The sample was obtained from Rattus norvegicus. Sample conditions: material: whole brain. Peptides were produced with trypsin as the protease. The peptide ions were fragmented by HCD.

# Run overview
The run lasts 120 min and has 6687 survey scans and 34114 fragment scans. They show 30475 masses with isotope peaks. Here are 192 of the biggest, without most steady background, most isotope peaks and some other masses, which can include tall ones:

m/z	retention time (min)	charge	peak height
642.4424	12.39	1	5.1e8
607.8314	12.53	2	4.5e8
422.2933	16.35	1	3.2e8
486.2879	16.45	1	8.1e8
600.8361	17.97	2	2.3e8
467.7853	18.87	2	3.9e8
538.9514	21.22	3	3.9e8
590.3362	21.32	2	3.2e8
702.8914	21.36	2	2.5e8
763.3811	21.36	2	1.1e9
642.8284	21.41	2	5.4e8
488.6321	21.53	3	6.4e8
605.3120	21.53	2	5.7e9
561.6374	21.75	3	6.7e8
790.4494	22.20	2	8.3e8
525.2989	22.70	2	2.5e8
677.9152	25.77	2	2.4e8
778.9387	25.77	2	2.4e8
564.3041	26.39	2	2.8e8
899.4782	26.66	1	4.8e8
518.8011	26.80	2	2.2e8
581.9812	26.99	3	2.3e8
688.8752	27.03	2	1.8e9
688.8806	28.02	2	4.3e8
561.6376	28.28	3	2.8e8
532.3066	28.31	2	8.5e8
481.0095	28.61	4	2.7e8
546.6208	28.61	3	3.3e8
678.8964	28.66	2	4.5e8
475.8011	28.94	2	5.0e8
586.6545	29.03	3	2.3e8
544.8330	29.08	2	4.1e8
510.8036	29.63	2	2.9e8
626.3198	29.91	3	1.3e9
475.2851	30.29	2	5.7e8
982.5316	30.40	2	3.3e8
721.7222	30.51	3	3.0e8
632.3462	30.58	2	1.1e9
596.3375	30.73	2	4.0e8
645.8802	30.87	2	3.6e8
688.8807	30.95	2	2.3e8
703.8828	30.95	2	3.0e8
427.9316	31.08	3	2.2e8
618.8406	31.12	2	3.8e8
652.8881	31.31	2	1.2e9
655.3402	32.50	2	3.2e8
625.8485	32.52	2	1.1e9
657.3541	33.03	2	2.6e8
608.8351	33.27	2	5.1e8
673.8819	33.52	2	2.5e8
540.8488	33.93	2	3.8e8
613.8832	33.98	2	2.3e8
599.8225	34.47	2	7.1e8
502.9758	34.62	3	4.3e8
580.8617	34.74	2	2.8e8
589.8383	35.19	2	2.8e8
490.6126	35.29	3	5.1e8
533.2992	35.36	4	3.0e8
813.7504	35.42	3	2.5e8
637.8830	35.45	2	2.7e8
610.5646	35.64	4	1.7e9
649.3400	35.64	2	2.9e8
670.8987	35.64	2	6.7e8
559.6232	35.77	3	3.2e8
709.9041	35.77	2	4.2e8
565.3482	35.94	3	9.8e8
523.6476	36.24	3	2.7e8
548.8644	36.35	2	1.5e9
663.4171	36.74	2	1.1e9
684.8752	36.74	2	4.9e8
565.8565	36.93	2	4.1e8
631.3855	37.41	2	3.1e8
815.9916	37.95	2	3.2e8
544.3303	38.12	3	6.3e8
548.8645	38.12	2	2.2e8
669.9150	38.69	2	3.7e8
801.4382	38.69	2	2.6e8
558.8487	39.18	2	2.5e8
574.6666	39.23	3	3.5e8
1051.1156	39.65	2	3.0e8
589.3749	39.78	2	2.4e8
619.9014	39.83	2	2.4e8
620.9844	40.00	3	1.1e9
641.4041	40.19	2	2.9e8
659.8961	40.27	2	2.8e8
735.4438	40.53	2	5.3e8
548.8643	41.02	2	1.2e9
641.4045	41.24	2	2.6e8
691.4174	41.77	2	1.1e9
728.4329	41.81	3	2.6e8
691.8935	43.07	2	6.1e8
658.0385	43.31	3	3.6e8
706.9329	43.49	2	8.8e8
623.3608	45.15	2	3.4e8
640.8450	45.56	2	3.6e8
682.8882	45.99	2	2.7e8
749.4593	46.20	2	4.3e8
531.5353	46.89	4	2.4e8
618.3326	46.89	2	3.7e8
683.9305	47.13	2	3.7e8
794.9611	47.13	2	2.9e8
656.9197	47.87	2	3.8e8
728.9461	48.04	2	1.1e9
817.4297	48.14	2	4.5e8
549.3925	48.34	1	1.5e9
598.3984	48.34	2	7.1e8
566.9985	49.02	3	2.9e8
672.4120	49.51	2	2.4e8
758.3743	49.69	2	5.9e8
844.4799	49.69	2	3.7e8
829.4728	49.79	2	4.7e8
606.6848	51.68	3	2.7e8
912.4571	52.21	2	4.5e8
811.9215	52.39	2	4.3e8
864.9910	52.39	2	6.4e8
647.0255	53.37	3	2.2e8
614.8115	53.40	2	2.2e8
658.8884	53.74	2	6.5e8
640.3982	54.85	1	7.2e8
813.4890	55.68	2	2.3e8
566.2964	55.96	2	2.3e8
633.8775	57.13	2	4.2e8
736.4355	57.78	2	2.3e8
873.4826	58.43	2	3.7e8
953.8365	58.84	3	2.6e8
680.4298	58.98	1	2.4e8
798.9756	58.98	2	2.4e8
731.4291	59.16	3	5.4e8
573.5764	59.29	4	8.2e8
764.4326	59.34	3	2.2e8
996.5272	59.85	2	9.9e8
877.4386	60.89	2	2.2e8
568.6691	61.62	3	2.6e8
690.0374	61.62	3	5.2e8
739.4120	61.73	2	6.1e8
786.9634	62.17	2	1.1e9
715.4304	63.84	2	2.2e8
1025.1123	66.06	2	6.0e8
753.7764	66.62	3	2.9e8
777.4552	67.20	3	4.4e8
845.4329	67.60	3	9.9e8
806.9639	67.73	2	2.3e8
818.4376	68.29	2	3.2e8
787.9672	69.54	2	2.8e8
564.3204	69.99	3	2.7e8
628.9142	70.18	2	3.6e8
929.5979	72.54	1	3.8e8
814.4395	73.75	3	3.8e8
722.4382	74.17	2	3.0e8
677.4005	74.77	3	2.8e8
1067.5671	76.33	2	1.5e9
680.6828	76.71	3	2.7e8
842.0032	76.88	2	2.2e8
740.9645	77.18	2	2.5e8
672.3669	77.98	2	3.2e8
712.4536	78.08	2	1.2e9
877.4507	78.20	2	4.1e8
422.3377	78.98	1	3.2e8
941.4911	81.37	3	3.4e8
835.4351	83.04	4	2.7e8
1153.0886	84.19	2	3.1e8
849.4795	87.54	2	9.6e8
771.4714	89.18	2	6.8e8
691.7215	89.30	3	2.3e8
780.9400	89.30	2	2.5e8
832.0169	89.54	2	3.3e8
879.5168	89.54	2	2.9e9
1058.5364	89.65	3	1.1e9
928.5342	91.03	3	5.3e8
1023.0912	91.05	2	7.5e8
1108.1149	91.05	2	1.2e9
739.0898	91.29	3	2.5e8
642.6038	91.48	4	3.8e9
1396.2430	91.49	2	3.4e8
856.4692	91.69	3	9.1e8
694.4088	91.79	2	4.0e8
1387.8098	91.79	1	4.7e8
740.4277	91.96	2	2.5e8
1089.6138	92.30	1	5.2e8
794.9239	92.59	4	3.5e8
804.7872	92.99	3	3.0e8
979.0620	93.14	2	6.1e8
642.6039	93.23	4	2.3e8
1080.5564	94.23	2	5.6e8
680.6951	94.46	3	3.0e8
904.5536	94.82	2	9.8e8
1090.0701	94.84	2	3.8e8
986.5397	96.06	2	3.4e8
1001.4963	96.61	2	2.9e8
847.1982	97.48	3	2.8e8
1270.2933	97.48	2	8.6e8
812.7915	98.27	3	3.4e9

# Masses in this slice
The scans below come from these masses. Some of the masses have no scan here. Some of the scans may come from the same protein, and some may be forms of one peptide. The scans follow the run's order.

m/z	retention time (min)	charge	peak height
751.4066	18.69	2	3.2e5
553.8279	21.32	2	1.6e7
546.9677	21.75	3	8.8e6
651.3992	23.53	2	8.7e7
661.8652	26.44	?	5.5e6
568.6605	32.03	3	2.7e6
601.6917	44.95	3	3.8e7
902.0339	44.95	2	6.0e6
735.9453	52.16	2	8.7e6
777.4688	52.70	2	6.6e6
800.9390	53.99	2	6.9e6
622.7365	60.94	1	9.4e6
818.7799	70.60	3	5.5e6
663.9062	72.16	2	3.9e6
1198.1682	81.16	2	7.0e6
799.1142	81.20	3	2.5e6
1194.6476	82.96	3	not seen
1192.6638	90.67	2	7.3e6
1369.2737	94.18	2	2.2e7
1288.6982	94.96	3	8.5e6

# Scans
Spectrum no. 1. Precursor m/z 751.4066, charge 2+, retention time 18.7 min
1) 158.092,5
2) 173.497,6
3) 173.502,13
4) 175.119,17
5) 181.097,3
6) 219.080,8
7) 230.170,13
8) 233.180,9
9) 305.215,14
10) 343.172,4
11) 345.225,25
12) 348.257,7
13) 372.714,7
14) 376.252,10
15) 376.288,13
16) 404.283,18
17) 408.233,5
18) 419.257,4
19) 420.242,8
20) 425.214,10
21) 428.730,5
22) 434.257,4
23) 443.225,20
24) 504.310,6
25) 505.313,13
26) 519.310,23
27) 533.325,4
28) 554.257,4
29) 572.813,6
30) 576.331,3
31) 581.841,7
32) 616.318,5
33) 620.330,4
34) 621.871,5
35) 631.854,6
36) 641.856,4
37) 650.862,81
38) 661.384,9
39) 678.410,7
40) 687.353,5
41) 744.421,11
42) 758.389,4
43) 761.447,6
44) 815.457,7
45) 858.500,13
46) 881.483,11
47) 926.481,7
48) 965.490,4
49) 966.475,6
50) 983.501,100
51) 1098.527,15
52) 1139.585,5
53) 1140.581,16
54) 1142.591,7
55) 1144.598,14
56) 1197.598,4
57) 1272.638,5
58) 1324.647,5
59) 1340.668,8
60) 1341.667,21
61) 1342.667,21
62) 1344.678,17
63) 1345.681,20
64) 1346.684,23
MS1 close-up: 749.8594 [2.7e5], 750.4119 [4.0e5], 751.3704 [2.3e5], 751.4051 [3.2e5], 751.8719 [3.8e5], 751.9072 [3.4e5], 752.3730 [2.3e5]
Fragment matches: y1+ = 175.119, y7+ = 616.318, y8+ = 687.353, y9+ = 758.389, y11+ = 926.481, y12+ = 983.501, y13+ = 1098.527, b1+ = 404.283, b2+ = 519.310, b3+ = 576.331, b5+ = 744.421, b6+ = 815.457, y1-NH3+ = 158.092, y4-NH3+ = 343.172, y12-NH3+ = 966.475, a1+ = 376.288, intact tag = 305.215
Best match: (tmtpro)-VDGPAAAAGQGGAR, probability 99%

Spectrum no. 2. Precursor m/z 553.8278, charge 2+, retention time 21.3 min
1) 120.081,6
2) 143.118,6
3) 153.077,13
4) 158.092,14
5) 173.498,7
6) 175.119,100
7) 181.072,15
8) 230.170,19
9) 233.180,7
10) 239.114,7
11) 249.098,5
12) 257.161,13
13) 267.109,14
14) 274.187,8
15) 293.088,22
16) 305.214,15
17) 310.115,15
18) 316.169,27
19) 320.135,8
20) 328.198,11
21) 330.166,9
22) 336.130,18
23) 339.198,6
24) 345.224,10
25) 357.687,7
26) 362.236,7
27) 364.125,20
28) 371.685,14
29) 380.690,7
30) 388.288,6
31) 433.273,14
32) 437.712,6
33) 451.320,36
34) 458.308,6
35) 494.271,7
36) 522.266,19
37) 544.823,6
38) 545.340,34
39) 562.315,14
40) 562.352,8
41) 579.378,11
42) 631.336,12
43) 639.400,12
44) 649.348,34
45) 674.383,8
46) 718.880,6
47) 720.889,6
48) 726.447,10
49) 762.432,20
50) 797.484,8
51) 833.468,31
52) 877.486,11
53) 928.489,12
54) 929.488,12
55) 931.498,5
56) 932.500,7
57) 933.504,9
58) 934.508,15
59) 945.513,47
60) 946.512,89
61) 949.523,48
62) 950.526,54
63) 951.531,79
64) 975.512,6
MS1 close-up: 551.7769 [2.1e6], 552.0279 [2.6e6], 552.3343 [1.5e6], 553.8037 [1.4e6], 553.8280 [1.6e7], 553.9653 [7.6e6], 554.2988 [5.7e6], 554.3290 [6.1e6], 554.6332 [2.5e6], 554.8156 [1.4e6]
Fragment matches: y1+ = 175.119, y2+ = 274.187, y3+ = 345.224, y4+ = 458.308, y5+ = 545.340, y6+ = 674.383, b1+ = 433.273, b2+ = 562.315, b3+ = 649.348, b4+ = 762.432, b5+ = 833.468, y1-NH3+ = 158.092, y2-NH3+ = 257.161, y3-NH3+ = 328.198, b3-H2O+ = 631.336, p-H2O++ = 544.823, internal ESI = 330.166, intact tag = 305.214
Best match: (tmtpro)-QESIAVR, probability 99%

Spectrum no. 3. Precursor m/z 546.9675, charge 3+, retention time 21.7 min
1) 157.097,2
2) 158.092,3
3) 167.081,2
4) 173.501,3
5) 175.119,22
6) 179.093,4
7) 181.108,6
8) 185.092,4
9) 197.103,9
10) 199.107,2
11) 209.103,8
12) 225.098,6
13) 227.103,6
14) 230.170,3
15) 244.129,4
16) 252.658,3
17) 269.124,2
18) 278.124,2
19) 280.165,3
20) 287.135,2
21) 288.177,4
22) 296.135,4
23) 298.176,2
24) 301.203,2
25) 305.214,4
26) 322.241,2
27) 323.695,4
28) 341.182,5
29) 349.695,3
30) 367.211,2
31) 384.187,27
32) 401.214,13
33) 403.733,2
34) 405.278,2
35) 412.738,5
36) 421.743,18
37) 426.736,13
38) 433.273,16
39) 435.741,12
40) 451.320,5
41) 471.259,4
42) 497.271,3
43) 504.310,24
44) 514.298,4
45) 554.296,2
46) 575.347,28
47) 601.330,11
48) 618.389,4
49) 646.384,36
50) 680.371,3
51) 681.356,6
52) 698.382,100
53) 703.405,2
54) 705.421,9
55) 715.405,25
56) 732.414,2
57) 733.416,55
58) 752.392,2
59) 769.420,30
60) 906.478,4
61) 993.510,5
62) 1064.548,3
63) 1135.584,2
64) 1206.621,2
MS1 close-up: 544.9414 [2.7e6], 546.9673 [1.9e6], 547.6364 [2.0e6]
Fragment matches: y1+ = 175.119, y3+ = 401.214, y4+ = 514.298, y5+ = 601.330, y6+ = 698.382, y6++ = 349.695, y7+ = 769.420, y8+ = 906.478, y9+ = 993.510, y10+ = 1064.548, y11+ = 1135.584, y12+ = 1206.621, b1+ = 433.273, b2+ = 504.310, b3+ = 575.347, b4+ = 646.384, b5+ = 733.416, b6++ = 435.741, b7++ = 471.259, y1-NH3+ = 158.092, y2-NH3+ = 287.135, y3-NH3+ = 384.187, y4-NH3+ = 497.271, y6-H2O+ = 680.371, y6-NH3+ = 681.356, y6-NH3++ = 341.182, y7-NH3+ = 752.392, b5-H2O+ = 715.405, b6-H2O++ = 426.736, b9-H2O++ = 554.296, a1+ = 405.278, a4+ = 618.389, a5+ = 705.421, internal PS-CO = 157.097, internal PS-H2O = 167.081, internal HA-CO = 181.108, internal PS = 185.092, internal SH-CO = 197.103, internal PE-CO = 199.107, internal HA = 209.103, internal SH = 225.098, internal PE = 227.103, internal ASH-H2O = 278.124, internal PSL-H2O = 280.165, internal ASH = 296.135, internal PSL = 298.176, intact tag = 305.214
Best match: (tmtpro)-QAAASHAPSLPER, probability 99%

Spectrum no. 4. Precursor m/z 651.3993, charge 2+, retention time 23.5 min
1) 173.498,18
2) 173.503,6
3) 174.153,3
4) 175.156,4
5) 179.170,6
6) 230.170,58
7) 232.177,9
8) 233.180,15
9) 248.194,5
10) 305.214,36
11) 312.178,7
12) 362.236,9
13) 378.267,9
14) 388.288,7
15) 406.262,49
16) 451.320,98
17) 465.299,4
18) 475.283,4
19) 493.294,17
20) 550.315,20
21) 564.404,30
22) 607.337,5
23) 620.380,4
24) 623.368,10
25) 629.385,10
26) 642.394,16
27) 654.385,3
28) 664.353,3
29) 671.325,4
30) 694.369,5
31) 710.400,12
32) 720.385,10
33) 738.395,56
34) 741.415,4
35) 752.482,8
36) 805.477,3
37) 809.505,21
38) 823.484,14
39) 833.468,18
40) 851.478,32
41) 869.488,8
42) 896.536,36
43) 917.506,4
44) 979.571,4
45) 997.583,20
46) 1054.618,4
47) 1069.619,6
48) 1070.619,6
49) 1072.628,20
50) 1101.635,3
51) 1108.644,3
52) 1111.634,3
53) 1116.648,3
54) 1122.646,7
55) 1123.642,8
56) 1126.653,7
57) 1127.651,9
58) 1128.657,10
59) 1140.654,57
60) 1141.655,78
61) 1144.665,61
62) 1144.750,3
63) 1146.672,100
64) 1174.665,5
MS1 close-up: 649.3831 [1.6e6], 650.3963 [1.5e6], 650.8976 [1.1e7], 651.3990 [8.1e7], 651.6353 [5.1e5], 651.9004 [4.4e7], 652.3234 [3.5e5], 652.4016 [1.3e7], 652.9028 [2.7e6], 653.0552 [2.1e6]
Fragment matches: y1+ = 451.320, y2+ = 564.404, y4+ = 752.482, y5+ = 809.505, y6+ = 896.536, b1+ = 406.262, b2+ = 493.294, b3+ = 550.315, b5+ = 738.395, b6+ = 851.478, b2-H2O+ = 475.283, b5-H2O+ = 720.385, b6-H2O+ = 833.468, a1+ = 378.267, a2+ = 465.299, a5+ = 710.400, a6+ = 823.484, p-H2O++ = 642.394, intact tag = 305.214
Best match: (tmtpro)-TSGTSLK(tmtpro), probability 80%; alternatively (tmtpro)-TSGTSIK(tmtpro), probability 20%
Leucine and isoleucine cannot be told apart here.

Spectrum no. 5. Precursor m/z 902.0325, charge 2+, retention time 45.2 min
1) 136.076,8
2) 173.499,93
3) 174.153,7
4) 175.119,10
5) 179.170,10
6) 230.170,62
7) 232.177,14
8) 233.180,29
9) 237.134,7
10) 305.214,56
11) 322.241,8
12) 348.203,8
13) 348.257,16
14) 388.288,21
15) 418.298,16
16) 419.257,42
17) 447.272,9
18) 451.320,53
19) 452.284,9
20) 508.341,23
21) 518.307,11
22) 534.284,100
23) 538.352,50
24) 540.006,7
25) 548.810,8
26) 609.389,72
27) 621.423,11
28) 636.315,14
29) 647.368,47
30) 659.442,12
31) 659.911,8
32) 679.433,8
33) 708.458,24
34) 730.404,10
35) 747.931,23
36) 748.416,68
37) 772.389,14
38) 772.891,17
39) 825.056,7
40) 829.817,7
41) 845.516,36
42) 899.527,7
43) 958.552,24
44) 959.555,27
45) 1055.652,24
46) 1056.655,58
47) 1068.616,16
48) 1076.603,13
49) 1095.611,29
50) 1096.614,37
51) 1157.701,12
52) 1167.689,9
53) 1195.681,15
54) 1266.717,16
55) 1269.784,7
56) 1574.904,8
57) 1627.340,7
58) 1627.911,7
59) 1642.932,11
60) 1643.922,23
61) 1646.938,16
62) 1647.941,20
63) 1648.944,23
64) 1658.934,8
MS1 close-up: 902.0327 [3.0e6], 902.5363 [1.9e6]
Fragment matches: y1+ = 451.320, y2+ = 538.352, y3+ = 609.389, y4+ = 708.458, y5+ = 845.516, y7+ = 1055.652, y9+ = 1269.784, b1+ = 419.257, b2+ = 534.284, b3+ = 647.368, b4+ = 748.416, b6+ = 958.552, b7+ = 1095.611, b4-H2O+ = 730.404, internal PLH = 348.203, internal PLHV = 447.272, internal PLHVA = 518.307, intact tag = 305.214, b6+ isotope = 959.555, b7+ isotope = 1096.614
Best match: (tmtpro)-NDITPLHVASK(tmtpro), probability 99%

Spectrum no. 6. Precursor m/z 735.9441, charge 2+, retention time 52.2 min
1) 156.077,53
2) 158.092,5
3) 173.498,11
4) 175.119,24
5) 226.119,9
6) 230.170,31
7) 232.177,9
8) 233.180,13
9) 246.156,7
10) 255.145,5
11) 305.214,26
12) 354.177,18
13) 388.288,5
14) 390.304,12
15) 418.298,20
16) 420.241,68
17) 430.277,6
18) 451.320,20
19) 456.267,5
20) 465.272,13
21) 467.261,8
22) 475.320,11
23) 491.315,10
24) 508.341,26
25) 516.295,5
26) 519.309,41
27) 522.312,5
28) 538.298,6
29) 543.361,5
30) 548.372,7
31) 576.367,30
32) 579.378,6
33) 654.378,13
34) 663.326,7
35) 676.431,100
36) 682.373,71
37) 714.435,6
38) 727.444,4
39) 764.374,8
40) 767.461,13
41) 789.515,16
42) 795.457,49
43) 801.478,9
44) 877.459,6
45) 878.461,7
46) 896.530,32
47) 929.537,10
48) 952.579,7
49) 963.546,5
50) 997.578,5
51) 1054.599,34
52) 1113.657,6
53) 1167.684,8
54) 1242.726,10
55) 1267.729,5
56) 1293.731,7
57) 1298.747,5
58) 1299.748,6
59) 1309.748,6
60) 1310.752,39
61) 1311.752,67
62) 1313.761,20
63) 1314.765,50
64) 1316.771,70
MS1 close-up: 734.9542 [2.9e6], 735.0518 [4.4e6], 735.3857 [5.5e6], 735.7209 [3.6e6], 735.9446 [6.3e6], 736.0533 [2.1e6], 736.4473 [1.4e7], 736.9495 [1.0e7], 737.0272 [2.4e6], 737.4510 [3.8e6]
Fragment matches: y1+ = 451.320, y2+ = 508.341, y3+ = 579.378, y4+ = 676.431, y5+ = 789.515, y6+ = 952.579, b1+ = 420.241, b2+ = 519.309, b3+ = 682.373, b4+ = 795.457, b6+ = 963.546, a2+ = 491.315, a3+ = 654.378, a4+ = 767.461, internal PAG = 226.119, intact tag = 305.214
Best match: (tmtpro)-DVYLPAGK(tmtpro), probability 99%

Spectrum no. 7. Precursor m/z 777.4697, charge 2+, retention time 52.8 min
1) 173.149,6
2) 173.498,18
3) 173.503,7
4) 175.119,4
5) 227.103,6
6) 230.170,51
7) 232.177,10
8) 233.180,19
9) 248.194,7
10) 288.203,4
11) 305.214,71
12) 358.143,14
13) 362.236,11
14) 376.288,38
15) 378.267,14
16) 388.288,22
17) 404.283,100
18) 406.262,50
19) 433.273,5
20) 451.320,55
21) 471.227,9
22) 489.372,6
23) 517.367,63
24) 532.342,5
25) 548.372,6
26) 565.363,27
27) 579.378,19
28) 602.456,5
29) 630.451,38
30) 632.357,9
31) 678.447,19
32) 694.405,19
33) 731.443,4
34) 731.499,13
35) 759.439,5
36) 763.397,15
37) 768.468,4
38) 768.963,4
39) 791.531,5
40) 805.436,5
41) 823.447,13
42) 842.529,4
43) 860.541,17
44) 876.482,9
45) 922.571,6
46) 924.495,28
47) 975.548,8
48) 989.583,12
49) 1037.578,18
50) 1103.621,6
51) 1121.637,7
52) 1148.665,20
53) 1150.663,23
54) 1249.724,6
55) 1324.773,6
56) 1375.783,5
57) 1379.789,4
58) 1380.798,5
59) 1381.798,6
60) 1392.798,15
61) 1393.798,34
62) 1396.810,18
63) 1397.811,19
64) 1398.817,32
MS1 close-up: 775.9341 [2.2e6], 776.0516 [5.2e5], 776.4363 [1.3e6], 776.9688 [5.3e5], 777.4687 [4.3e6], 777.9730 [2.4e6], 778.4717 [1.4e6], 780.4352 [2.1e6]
Fragment matches: y1+ = 451.320, y2+ = 565.363, y3+ = 694.405, y4+ = 823.447, y5+ = 924.495, y6+ = 1037.578, y7+ = 1150.663, b1+ = 404.283, b2+ = 517.367, b3+ = 630.451, b4+ = 731.499, b5+ = 860.541, b6+ = 989.583, b7+ = 1103.621, y4-H2O+ = 805.436, b5-H2O+ = 842.529, a1+ = 376.288, a2+ = 489.372, a3+ = 602.456, p-H2O++ = 768.468, p-NH3++ = 768.963, intact tag = 305.214
Best match: (tmtpro)-VLLTEENK(tmtpro), probability 99%

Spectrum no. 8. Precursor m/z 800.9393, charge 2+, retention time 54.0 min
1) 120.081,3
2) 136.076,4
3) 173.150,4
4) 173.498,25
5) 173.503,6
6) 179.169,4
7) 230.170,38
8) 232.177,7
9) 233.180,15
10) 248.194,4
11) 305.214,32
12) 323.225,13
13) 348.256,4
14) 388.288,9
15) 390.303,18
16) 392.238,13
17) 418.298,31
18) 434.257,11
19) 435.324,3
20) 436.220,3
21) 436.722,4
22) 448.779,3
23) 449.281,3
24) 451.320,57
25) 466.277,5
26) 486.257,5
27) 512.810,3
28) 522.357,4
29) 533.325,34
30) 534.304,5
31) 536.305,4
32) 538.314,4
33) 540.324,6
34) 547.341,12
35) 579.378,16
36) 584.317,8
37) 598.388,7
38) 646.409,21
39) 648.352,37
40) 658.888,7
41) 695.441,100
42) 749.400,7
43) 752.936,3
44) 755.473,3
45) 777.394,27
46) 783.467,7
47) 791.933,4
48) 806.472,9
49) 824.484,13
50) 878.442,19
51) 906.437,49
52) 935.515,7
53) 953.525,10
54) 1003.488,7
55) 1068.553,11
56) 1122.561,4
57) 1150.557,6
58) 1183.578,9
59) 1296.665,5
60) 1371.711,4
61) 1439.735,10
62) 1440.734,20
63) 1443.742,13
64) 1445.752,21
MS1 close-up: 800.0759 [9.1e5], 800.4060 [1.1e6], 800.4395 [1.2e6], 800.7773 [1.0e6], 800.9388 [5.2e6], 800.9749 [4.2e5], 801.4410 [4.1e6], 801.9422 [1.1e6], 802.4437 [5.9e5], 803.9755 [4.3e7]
Fragment matches: y1+ = 451.320, y2+ = 598.388, y3+ = 695.441, y4+ = 824.484, y5+ = 953.525, y6+ = 1068.553, y7+ = 1183.578, b1+ = 418.298, b2+ = 533.325, b3+ = 648.352, b4+ = 777.394, b5+ = 906.437, b6+ = 1003.488, b7+ = 1150.557, y4-H2O+ = 806.472, y5-H2O+ = 935.515, a1+ = 390.303, a4+ = 749.400, a5+ = 878.442, a7+ = 1122.561, p-H2O++ = 791.933, imm(F) = 120.081, intact tag = 305.214
Best match: (tmtpro)-IDDEEPFK(tmtpro), probability 99%

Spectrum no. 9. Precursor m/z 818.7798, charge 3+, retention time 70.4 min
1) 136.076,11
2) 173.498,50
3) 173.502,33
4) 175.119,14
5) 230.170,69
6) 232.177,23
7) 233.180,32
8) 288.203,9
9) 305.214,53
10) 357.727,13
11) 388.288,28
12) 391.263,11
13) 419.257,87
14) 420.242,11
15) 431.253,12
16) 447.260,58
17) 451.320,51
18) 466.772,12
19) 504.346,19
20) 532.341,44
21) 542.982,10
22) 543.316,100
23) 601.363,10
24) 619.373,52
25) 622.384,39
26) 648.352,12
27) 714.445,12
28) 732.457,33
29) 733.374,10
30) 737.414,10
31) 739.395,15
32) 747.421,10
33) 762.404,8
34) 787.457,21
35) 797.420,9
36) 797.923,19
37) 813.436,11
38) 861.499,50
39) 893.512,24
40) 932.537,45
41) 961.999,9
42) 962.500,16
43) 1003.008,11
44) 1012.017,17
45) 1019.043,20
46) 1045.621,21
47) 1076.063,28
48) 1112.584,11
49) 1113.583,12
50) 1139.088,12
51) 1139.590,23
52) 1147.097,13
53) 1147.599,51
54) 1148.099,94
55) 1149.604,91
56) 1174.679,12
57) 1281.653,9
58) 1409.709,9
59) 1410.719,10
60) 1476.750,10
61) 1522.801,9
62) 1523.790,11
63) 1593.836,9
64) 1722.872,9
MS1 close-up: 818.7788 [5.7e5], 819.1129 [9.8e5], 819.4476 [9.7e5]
Fragment matches: y1+ = 451.320, y3+ = 622.384, y4+ = 737.414, y5+ = 893.512, y5++ = 447.260, y8+ = 1281.653, y9+ = 1409.709, y10+ = 1522.801, y11+ = 1593.836, y11++ = 797.420, y12+ = 1722.872, y14++ = 961.999, b1+ = 419.257, b2+ = 532.341, b3+ = 619.373, b4+ = 732.457, b5+ = 861.499, b6+ = 932.537, b7+ = 1045.621, b3-H2O+ = 601.363, b4-H2O+ = 714.445, a1+ = 391.263, a2+ = 504.346, intact tag = 305.214, y14++ isotope = 962.500, y9+ isotope = 1410.719
Best match: (tmtpro)-NLSLEAIQLC(cam)DRDGNK(tmtpro), probability 99%

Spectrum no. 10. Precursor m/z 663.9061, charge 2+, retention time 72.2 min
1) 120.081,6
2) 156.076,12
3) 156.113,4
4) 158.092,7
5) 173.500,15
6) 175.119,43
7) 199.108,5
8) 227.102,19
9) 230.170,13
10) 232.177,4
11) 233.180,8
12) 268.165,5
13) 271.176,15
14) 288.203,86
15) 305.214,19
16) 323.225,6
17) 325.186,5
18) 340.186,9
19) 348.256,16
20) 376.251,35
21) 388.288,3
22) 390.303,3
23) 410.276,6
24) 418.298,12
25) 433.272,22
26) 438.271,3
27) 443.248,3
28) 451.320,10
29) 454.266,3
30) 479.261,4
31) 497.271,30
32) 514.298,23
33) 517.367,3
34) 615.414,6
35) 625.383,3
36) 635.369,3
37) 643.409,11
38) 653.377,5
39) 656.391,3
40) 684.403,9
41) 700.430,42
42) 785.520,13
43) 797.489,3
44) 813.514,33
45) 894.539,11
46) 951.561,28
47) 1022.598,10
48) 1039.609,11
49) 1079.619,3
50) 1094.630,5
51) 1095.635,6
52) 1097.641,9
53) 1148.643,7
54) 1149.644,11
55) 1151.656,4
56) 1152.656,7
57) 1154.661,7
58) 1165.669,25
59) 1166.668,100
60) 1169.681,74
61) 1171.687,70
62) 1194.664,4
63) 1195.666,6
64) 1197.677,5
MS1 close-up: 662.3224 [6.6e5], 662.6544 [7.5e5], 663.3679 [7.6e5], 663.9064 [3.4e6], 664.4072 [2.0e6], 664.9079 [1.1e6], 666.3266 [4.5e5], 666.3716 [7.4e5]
Fragment matches: y1+ = 175.119, y2+ = 288.203, y4+ = 514.298, y6+ = 684.403, y7+ = 797.489, y8+ = 894.539, y9+ = 951.561, b1+ = 376.251, b2+ = 433.272, b4+ = 643.409, b5+ = 700.430, b6+ = 813.514, b8+ = 1039.609, y1-NH3+ = 158.092, y2-NH3+ = 271.176, y4-NH3+ = 497.271, a1+ = 348.256, a4+ = 615.414, a6+ = 785.520, internal PE-CO = 199.108, internal PE = 227.102, internal GPL = 268.165, internal GPLG = 325.186, internal LPE = 340.186, intact tag = 305.214
Best match: (tmtpro)-AGPLGLPEIR, probability 99%

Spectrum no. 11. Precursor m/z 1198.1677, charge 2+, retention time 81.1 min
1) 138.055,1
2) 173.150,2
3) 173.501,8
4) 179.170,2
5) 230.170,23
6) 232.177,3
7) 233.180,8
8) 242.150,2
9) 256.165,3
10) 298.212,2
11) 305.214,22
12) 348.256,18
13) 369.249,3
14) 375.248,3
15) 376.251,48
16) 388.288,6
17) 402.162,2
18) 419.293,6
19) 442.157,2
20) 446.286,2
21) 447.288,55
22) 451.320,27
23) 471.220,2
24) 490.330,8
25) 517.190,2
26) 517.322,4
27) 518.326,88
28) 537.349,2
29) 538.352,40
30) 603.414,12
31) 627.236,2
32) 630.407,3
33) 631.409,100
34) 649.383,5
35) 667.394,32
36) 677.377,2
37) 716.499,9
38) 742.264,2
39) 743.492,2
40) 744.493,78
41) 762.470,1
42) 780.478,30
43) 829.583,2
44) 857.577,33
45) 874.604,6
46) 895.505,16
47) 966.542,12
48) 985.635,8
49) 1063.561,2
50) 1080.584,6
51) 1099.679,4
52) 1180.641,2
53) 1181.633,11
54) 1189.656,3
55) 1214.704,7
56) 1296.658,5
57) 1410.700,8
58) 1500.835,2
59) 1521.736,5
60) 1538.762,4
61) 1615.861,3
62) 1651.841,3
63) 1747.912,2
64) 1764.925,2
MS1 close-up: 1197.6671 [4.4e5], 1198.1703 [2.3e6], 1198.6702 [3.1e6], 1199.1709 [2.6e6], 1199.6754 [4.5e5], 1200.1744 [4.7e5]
Fragment matches: y1+ = 451.320, y2+ = 538.352, y3+ = 667.394, y4+ = 780.478, y5+ = 895.505, y6+ = 966.542, y7+ = 1080.584, y8+ = 1181.633, y9+ = 1296.658, y10+ = 1410.700, y11+ = 1538.762, y12+ = 1651.841, y13+ = 1764.925, b1+ = 376.251, b2+ = 447.288, b3+ = 518.326, b4+ = 631.409, b5+ = 744.493, b6+ = 857.577, b7+ = 985.635, b8+ = 1099.679, b9+ = 1214.704, b12+ = 1500.835, b13+ = 1615.861, y3-H2O+ = 649.383, y4-H2O+ = 762.470, y7-NH3+ = 1063.561, y11-NH3+ = 1521.736, y13-NH3+ = 1747.912, a1+ = 348.256, a2+ = 419.293, a3+ = 490.330, a4+ = 603.414, a5+ = 716.499, a6+ = 829.583, p-NH3++ = 1189.656, internal LQ = 242.150, internal AAL = 256.165, internal ALL = 298.212, internal AALL = 369.249, internal DTNA = 402.162, internal LQND = 471.220, intact tag = 305.214
Best match: (tmtpro)-AAALLLQNDTNADIESK(tmtpro), probability 99%

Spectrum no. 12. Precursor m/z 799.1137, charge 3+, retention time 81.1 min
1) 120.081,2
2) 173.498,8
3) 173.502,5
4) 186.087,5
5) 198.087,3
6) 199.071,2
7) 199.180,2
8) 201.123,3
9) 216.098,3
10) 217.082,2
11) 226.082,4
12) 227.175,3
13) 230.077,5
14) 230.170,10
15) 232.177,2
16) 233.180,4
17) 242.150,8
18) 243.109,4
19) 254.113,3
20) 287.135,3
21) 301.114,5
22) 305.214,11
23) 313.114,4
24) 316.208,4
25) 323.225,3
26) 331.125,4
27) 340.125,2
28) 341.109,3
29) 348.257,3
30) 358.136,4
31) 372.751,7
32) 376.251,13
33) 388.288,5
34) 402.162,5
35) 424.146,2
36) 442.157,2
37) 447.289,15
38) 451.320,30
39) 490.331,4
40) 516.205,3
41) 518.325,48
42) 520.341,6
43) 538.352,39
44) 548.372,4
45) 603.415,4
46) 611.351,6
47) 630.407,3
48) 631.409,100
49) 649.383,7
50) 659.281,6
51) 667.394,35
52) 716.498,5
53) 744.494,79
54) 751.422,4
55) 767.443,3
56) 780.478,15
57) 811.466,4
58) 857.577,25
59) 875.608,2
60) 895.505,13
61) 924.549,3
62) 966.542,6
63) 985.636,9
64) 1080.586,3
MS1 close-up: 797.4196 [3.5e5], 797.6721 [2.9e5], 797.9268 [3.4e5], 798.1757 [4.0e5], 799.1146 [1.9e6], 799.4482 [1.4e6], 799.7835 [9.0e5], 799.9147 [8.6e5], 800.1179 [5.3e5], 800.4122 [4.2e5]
Same neutral mass as scan 11, in a different charge state and at about the same time. The peaks in common include scan 11's b7+, y1+, y2+, y3+, y4+, y5+, y6+ and y7+.
Fragment matches: y1+ = 451.320, y2+ = 538.352, y3+ = 667.394, y4+ = 780.478, y5+ = 895.505, y6+ = 966.542, y7+ = 1080.586, b1+ = 376.251, b2+ = 447.289, b3+ = 518.325, b4+ = 631.409, b5+ = 744.494, b6+ = 857.577, b7+ = 985.636, y2-H2O+ = 520.341, y3-H2O+ = 649.383, a1+ = 348.257, a3+ = 490.331, a4+ = 603.415, a5+ = 716.498, internal NA = 186.087, internal TN-H2O = 198.087, internal DT-H2O = 199.071, internal LL-CO = 199.180, internal TN = 216.098, internal DT = 217.082, internal LL = 227.175, internal ND = 230.077, internal LQ = 242.150, internal QN = 243.109, internal TNA = 287.135, internal NAD = 301.114, internal NDT-H2O = 313.114, internal NDT = 331.125, internal QND = 358.136, internal DTNA = 402.162, intact tag = 305.214
Best match: (tmtpro)-AAALLLQNDTNADIESK(tmtpro), probability 99%

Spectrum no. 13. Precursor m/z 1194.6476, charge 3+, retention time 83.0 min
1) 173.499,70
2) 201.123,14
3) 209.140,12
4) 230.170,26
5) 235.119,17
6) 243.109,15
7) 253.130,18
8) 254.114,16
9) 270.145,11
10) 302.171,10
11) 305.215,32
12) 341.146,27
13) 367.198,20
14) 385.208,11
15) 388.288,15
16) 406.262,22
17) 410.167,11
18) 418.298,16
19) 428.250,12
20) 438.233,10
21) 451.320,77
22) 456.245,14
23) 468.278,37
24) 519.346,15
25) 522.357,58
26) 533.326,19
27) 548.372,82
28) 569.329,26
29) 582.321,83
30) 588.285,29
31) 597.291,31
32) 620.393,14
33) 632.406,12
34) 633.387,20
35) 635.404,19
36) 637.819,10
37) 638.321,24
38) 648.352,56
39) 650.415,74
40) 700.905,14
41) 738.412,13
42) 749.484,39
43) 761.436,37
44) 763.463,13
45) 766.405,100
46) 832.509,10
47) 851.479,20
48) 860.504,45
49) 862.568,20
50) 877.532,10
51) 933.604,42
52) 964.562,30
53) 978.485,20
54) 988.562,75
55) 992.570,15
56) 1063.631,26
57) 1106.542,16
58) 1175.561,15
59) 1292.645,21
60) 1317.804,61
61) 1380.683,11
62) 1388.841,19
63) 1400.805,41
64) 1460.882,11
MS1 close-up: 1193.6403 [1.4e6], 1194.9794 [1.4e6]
Fragment matches: y1+ = 451.320, y2+ = 522.357, y3+ = 650.415, y4+ = 749.484, y5+ = 862.568, y6+ = 933.604, y10+ = 1317.804, y11+ = 1388.841, b1+ = 468.278, b2+ = 582.321, b4+ = 766.405, b6+ = 978.485, b7+ = 1106.542, b9+ = 1292.645, y3-H2O+ = 632.406, y3-NH3+ = 633.387, b8-H2O+ = 1175.561, a4+ = 738.412, internal TVT = 302.171, internal PDQ = 341.146, internal PSSI = 385.208, internal PSSIA = 456.245, internal PSSIAL = 569.329, intact tag = 305.215
Best match: (tmtpro)-YNPSPDQSVSVTVTTNQAAPSSIALVQAK(tmtpro), probability 99%

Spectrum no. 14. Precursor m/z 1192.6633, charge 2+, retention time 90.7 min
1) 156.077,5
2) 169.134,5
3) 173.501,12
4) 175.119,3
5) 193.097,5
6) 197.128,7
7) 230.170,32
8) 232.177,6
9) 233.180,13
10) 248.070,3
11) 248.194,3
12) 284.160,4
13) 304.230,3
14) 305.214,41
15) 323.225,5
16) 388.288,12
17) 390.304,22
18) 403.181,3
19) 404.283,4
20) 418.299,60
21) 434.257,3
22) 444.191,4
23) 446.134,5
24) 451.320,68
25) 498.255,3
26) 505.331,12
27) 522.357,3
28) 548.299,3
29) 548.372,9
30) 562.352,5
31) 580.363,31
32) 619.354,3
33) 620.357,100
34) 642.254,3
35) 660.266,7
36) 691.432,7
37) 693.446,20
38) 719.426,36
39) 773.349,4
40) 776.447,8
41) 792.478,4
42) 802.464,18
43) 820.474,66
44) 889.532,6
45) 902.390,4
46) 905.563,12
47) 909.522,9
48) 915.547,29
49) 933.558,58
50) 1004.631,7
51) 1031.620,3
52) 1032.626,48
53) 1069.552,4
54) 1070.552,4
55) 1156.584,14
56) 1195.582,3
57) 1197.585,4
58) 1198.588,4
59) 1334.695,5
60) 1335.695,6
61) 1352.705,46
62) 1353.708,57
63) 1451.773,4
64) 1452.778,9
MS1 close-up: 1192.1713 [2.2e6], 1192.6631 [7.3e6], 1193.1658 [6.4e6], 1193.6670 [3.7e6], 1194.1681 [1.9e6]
Fragment matches: y1+ = 451.320, y2+ = 580.363, y3+ = 693.446, y5+ = 909.522, y6+ = 1069.552, y7+ = 1156.584, y9+ = 1352.705, y10+ = 1451.773, b1+ = 418.299, b2+ = 505.331, b3+ = 620.357, b4+ = 719.426, b5+ = 820.474, b6+ = 933.558, b7+ = 1032.626, y2-H2O+ = 562.352, y9-H2O+ = 1334.695, b5-H2O+ = 802.464, b6-H2O+ = 915.547, a1+ = 390.304, a4+ = 691.432, a5+ = 792.478, a6+ = 905.563, a7+ = 1004.631, internal VP-CO = 169.134, internal VP = 197.128, internal SC(cam) = 248.070, internal PVS = 284.160, internal SDVT = 403.181, internal PVSC(cam) = 444.191, internal PVSC(cam)SE = 660.266, intact tag = 305.214, y6+ isotope = 1070.552, y9-H2O+ isotope = 1335.695, y9+ isotope = 1353.708
Best match: (tmtpro)-LSDVTLVPVSC(cam)SELEK(tmtpro), probability 99%

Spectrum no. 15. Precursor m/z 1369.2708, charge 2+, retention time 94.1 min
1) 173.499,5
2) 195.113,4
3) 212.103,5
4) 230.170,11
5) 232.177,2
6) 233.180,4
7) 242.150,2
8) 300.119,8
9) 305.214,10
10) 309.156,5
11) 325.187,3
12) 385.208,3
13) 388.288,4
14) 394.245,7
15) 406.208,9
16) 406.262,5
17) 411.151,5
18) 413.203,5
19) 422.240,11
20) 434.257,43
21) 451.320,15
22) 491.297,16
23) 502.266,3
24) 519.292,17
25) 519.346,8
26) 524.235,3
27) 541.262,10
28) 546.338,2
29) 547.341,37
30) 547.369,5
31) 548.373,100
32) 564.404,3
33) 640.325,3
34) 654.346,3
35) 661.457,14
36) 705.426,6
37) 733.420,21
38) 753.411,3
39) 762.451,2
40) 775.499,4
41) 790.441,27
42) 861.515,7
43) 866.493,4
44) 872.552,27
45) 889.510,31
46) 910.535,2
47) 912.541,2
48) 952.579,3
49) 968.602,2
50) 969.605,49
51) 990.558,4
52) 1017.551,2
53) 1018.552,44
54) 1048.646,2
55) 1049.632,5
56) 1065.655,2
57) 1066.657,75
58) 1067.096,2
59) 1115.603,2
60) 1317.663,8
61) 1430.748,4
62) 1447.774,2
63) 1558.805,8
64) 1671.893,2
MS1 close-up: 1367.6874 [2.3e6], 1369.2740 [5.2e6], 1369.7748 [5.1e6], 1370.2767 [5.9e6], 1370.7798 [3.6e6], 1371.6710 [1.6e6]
Fragment matches: y1+ = 451.320, y2+ = 548.373, y3+ = 661.457, y4+ = 775.499, y5+ = 872.552, y6+ = 969.605, y7+ = 1066.657, b1+ = 434.257, b2+ = 547.341, b3+ = 733.420, b4+ = 790.441, b5+ = 889.510, b6+ = 1018.552, b7+ = 1115.603, b9+ = 1317.663, b10+ = 1430.748, b11+ = 1558.805, b12+ = 1671.893, y6-NH3+ = 952.579, y7-NH3+ = 1049.632, a1+ = 406.262, a2+ = 519.346, a3+ = 705.426, a4+ = 762.451, a5+ = 861.515, a6+ = 990.558, internal PP = 195.113, internal PN = 212.103, internal LQ = 242.150, internal PSD = 300.119, internal PPN = 309.156, internal PNL = 325.187, internal PPPN = 406.208, internal VEPS = 413.203, internal PPNL = 422.240, internal PPPNL = 519.292, internal PSDLQ = 541.262, internal PSDLQI = 654.346, intact tag = 305.214
Best match: (tmtpro)-EIWGVEPSDLQIPPPNLPK(tmtpro), probability 99%

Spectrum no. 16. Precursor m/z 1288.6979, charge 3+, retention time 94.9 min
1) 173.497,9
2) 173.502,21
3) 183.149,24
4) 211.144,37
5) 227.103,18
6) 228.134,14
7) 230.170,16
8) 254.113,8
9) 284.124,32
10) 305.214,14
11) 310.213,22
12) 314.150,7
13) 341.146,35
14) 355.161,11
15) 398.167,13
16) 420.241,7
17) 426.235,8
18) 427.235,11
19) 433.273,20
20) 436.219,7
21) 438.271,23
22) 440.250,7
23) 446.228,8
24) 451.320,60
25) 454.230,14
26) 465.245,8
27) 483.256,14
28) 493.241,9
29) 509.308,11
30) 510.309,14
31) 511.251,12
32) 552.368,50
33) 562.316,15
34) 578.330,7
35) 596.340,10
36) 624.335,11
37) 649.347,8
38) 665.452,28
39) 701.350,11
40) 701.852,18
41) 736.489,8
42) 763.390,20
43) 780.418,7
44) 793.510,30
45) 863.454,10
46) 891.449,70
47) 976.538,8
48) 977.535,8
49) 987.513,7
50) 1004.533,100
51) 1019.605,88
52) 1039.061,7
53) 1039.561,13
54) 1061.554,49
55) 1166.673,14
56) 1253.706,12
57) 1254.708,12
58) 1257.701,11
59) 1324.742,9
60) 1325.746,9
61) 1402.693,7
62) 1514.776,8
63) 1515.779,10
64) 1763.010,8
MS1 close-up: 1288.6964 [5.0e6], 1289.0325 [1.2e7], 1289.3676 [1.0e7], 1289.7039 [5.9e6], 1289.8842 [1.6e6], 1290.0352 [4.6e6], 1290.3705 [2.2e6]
Fragment matches: y1+ = 451.320, y2+ = 552.368, y3+ = 665.452, y4+ = 736.489, y5+ = 793.510, y7+ = 1019.605, y7++ = 510.309, y8+ = 1166.673, y9+ = 1253.706, y10+ = 1324.742, b1+ = 433.273, b2+ = 562.316, b3+ = 649.347, b4+ = 763.390, b5+ = 891.449, b6+ = 1004.533, b7+ = 1061.554, b12+ = 1514.776, b6-NH3+ = 987.513, a5+ = 863.454, a6+ = 976.538, internal PL-CO = 183.149, internal PL = 211.144, internal PE = 227.103, internal VQ = 228.134, internal GPE = 284.124, internal VPL = 310.213, internal GPEG = 341.146, internal PEGA = 355.161, internal PLVQ = 438.271, internal PEGGI = 454.230, internal PLVQA = 509.308, internal PLVQAS = 596.340, intact tag = 305.214, a6+ isotope = 977.535, y9+ isotope = 1254.708, y10+ isotope = 1325.746, b12+ isotope = 1515.779
Best match: (tmtpro)-QESNQIGPEGGILSSTTVPLVQASFPEGALTK(tmtpro), probability 99%

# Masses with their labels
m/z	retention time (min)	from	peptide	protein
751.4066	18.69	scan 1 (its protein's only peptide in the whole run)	(tmtpro)-VDGPAAAAGQGGAR	Lingo3 (rests on one peptide)
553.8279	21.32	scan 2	(tmtpro)-QESIAVR	Aspscr1
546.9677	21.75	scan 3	(tmtpro)-QAAASHAPSLPER	Ank3
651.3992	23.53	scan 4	(tmtpro)-TSGTSLK(tmtpro) (I or L uncertain)	Aspscr1
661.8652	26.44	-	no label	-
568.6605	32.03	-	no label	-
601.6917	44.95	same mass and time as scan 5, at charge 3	(tmtpro)-NDITPLHVASK(tmtpro)	Ank3
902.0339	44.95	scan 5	(tmtpro)-NDITPLHVASK(tmtpro)	Ank3
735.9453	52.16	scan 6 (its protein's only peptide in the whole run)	(tmtpro)-DVYLPAGK(tmtpro)	Myorg (rests on one peptide)
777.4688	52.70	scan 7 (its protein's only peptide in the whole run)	(tmtpro)-VLLTEENK(tmtpro)	Cdc42bpa (rests on one peptide)
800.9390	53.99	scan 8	(tmtpro)-IDDEEPFK(tmtpro)	Ank3
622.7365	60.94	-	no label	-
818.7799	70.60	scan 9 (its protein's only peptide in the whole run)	(tmtpro)-NLSLEAIQLC(cam)DRDGNK(tmtpro)	Phyhipl (rests on one peptide)
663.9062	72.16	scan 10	(tmtpro)-AGPLGLPEIR	Phactr1
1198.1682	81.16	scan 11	(tmtpro)-AAALLLQNDTNADIESK(tmtpro)	Ank3
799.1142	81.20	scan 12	(tmtpro)-AAALLLQNDTNADIESK(tmtpro)	Ank3
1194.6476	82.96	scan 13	(tmtpro)-YNPSPDQSVSVTVTTNQAAPSSIALVQAK(tmtpro)	Epha4
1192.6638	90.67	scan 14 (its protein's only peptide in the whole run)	(tmtpro)-LSDVTLVPVSC(cam)SELEK(tmtpro)	Ddah2 (rests on one peptide)
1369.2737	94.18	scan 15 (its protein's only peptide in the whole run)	(tmtpro)-EIWGVEPSDLQIPPPNLPK(tmtpro)	Pygb (rests on one peptide)
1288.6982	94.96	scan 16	(tmtpro)-QESNQIGPEGGILSSTTVPLVQASFPEGALTK(tmtpro)	Ank3

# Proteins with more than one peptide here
- Scans 2 and 4: 2 peptides of Tether containing UBX domain for GLUT4 (Aspscr1, A6HLH6). These scans cover residues 181-187 and 229-235 of its 575 residues.
- Scans 3, 5, 8, 11, 12 and 16: 5 peptides of Ankyrin-3 (Ank3, O70511). These scans cover residues 217-233, 275-285, 1150-1181, 1939-1946 and 2002-2014 of its 2622 residues.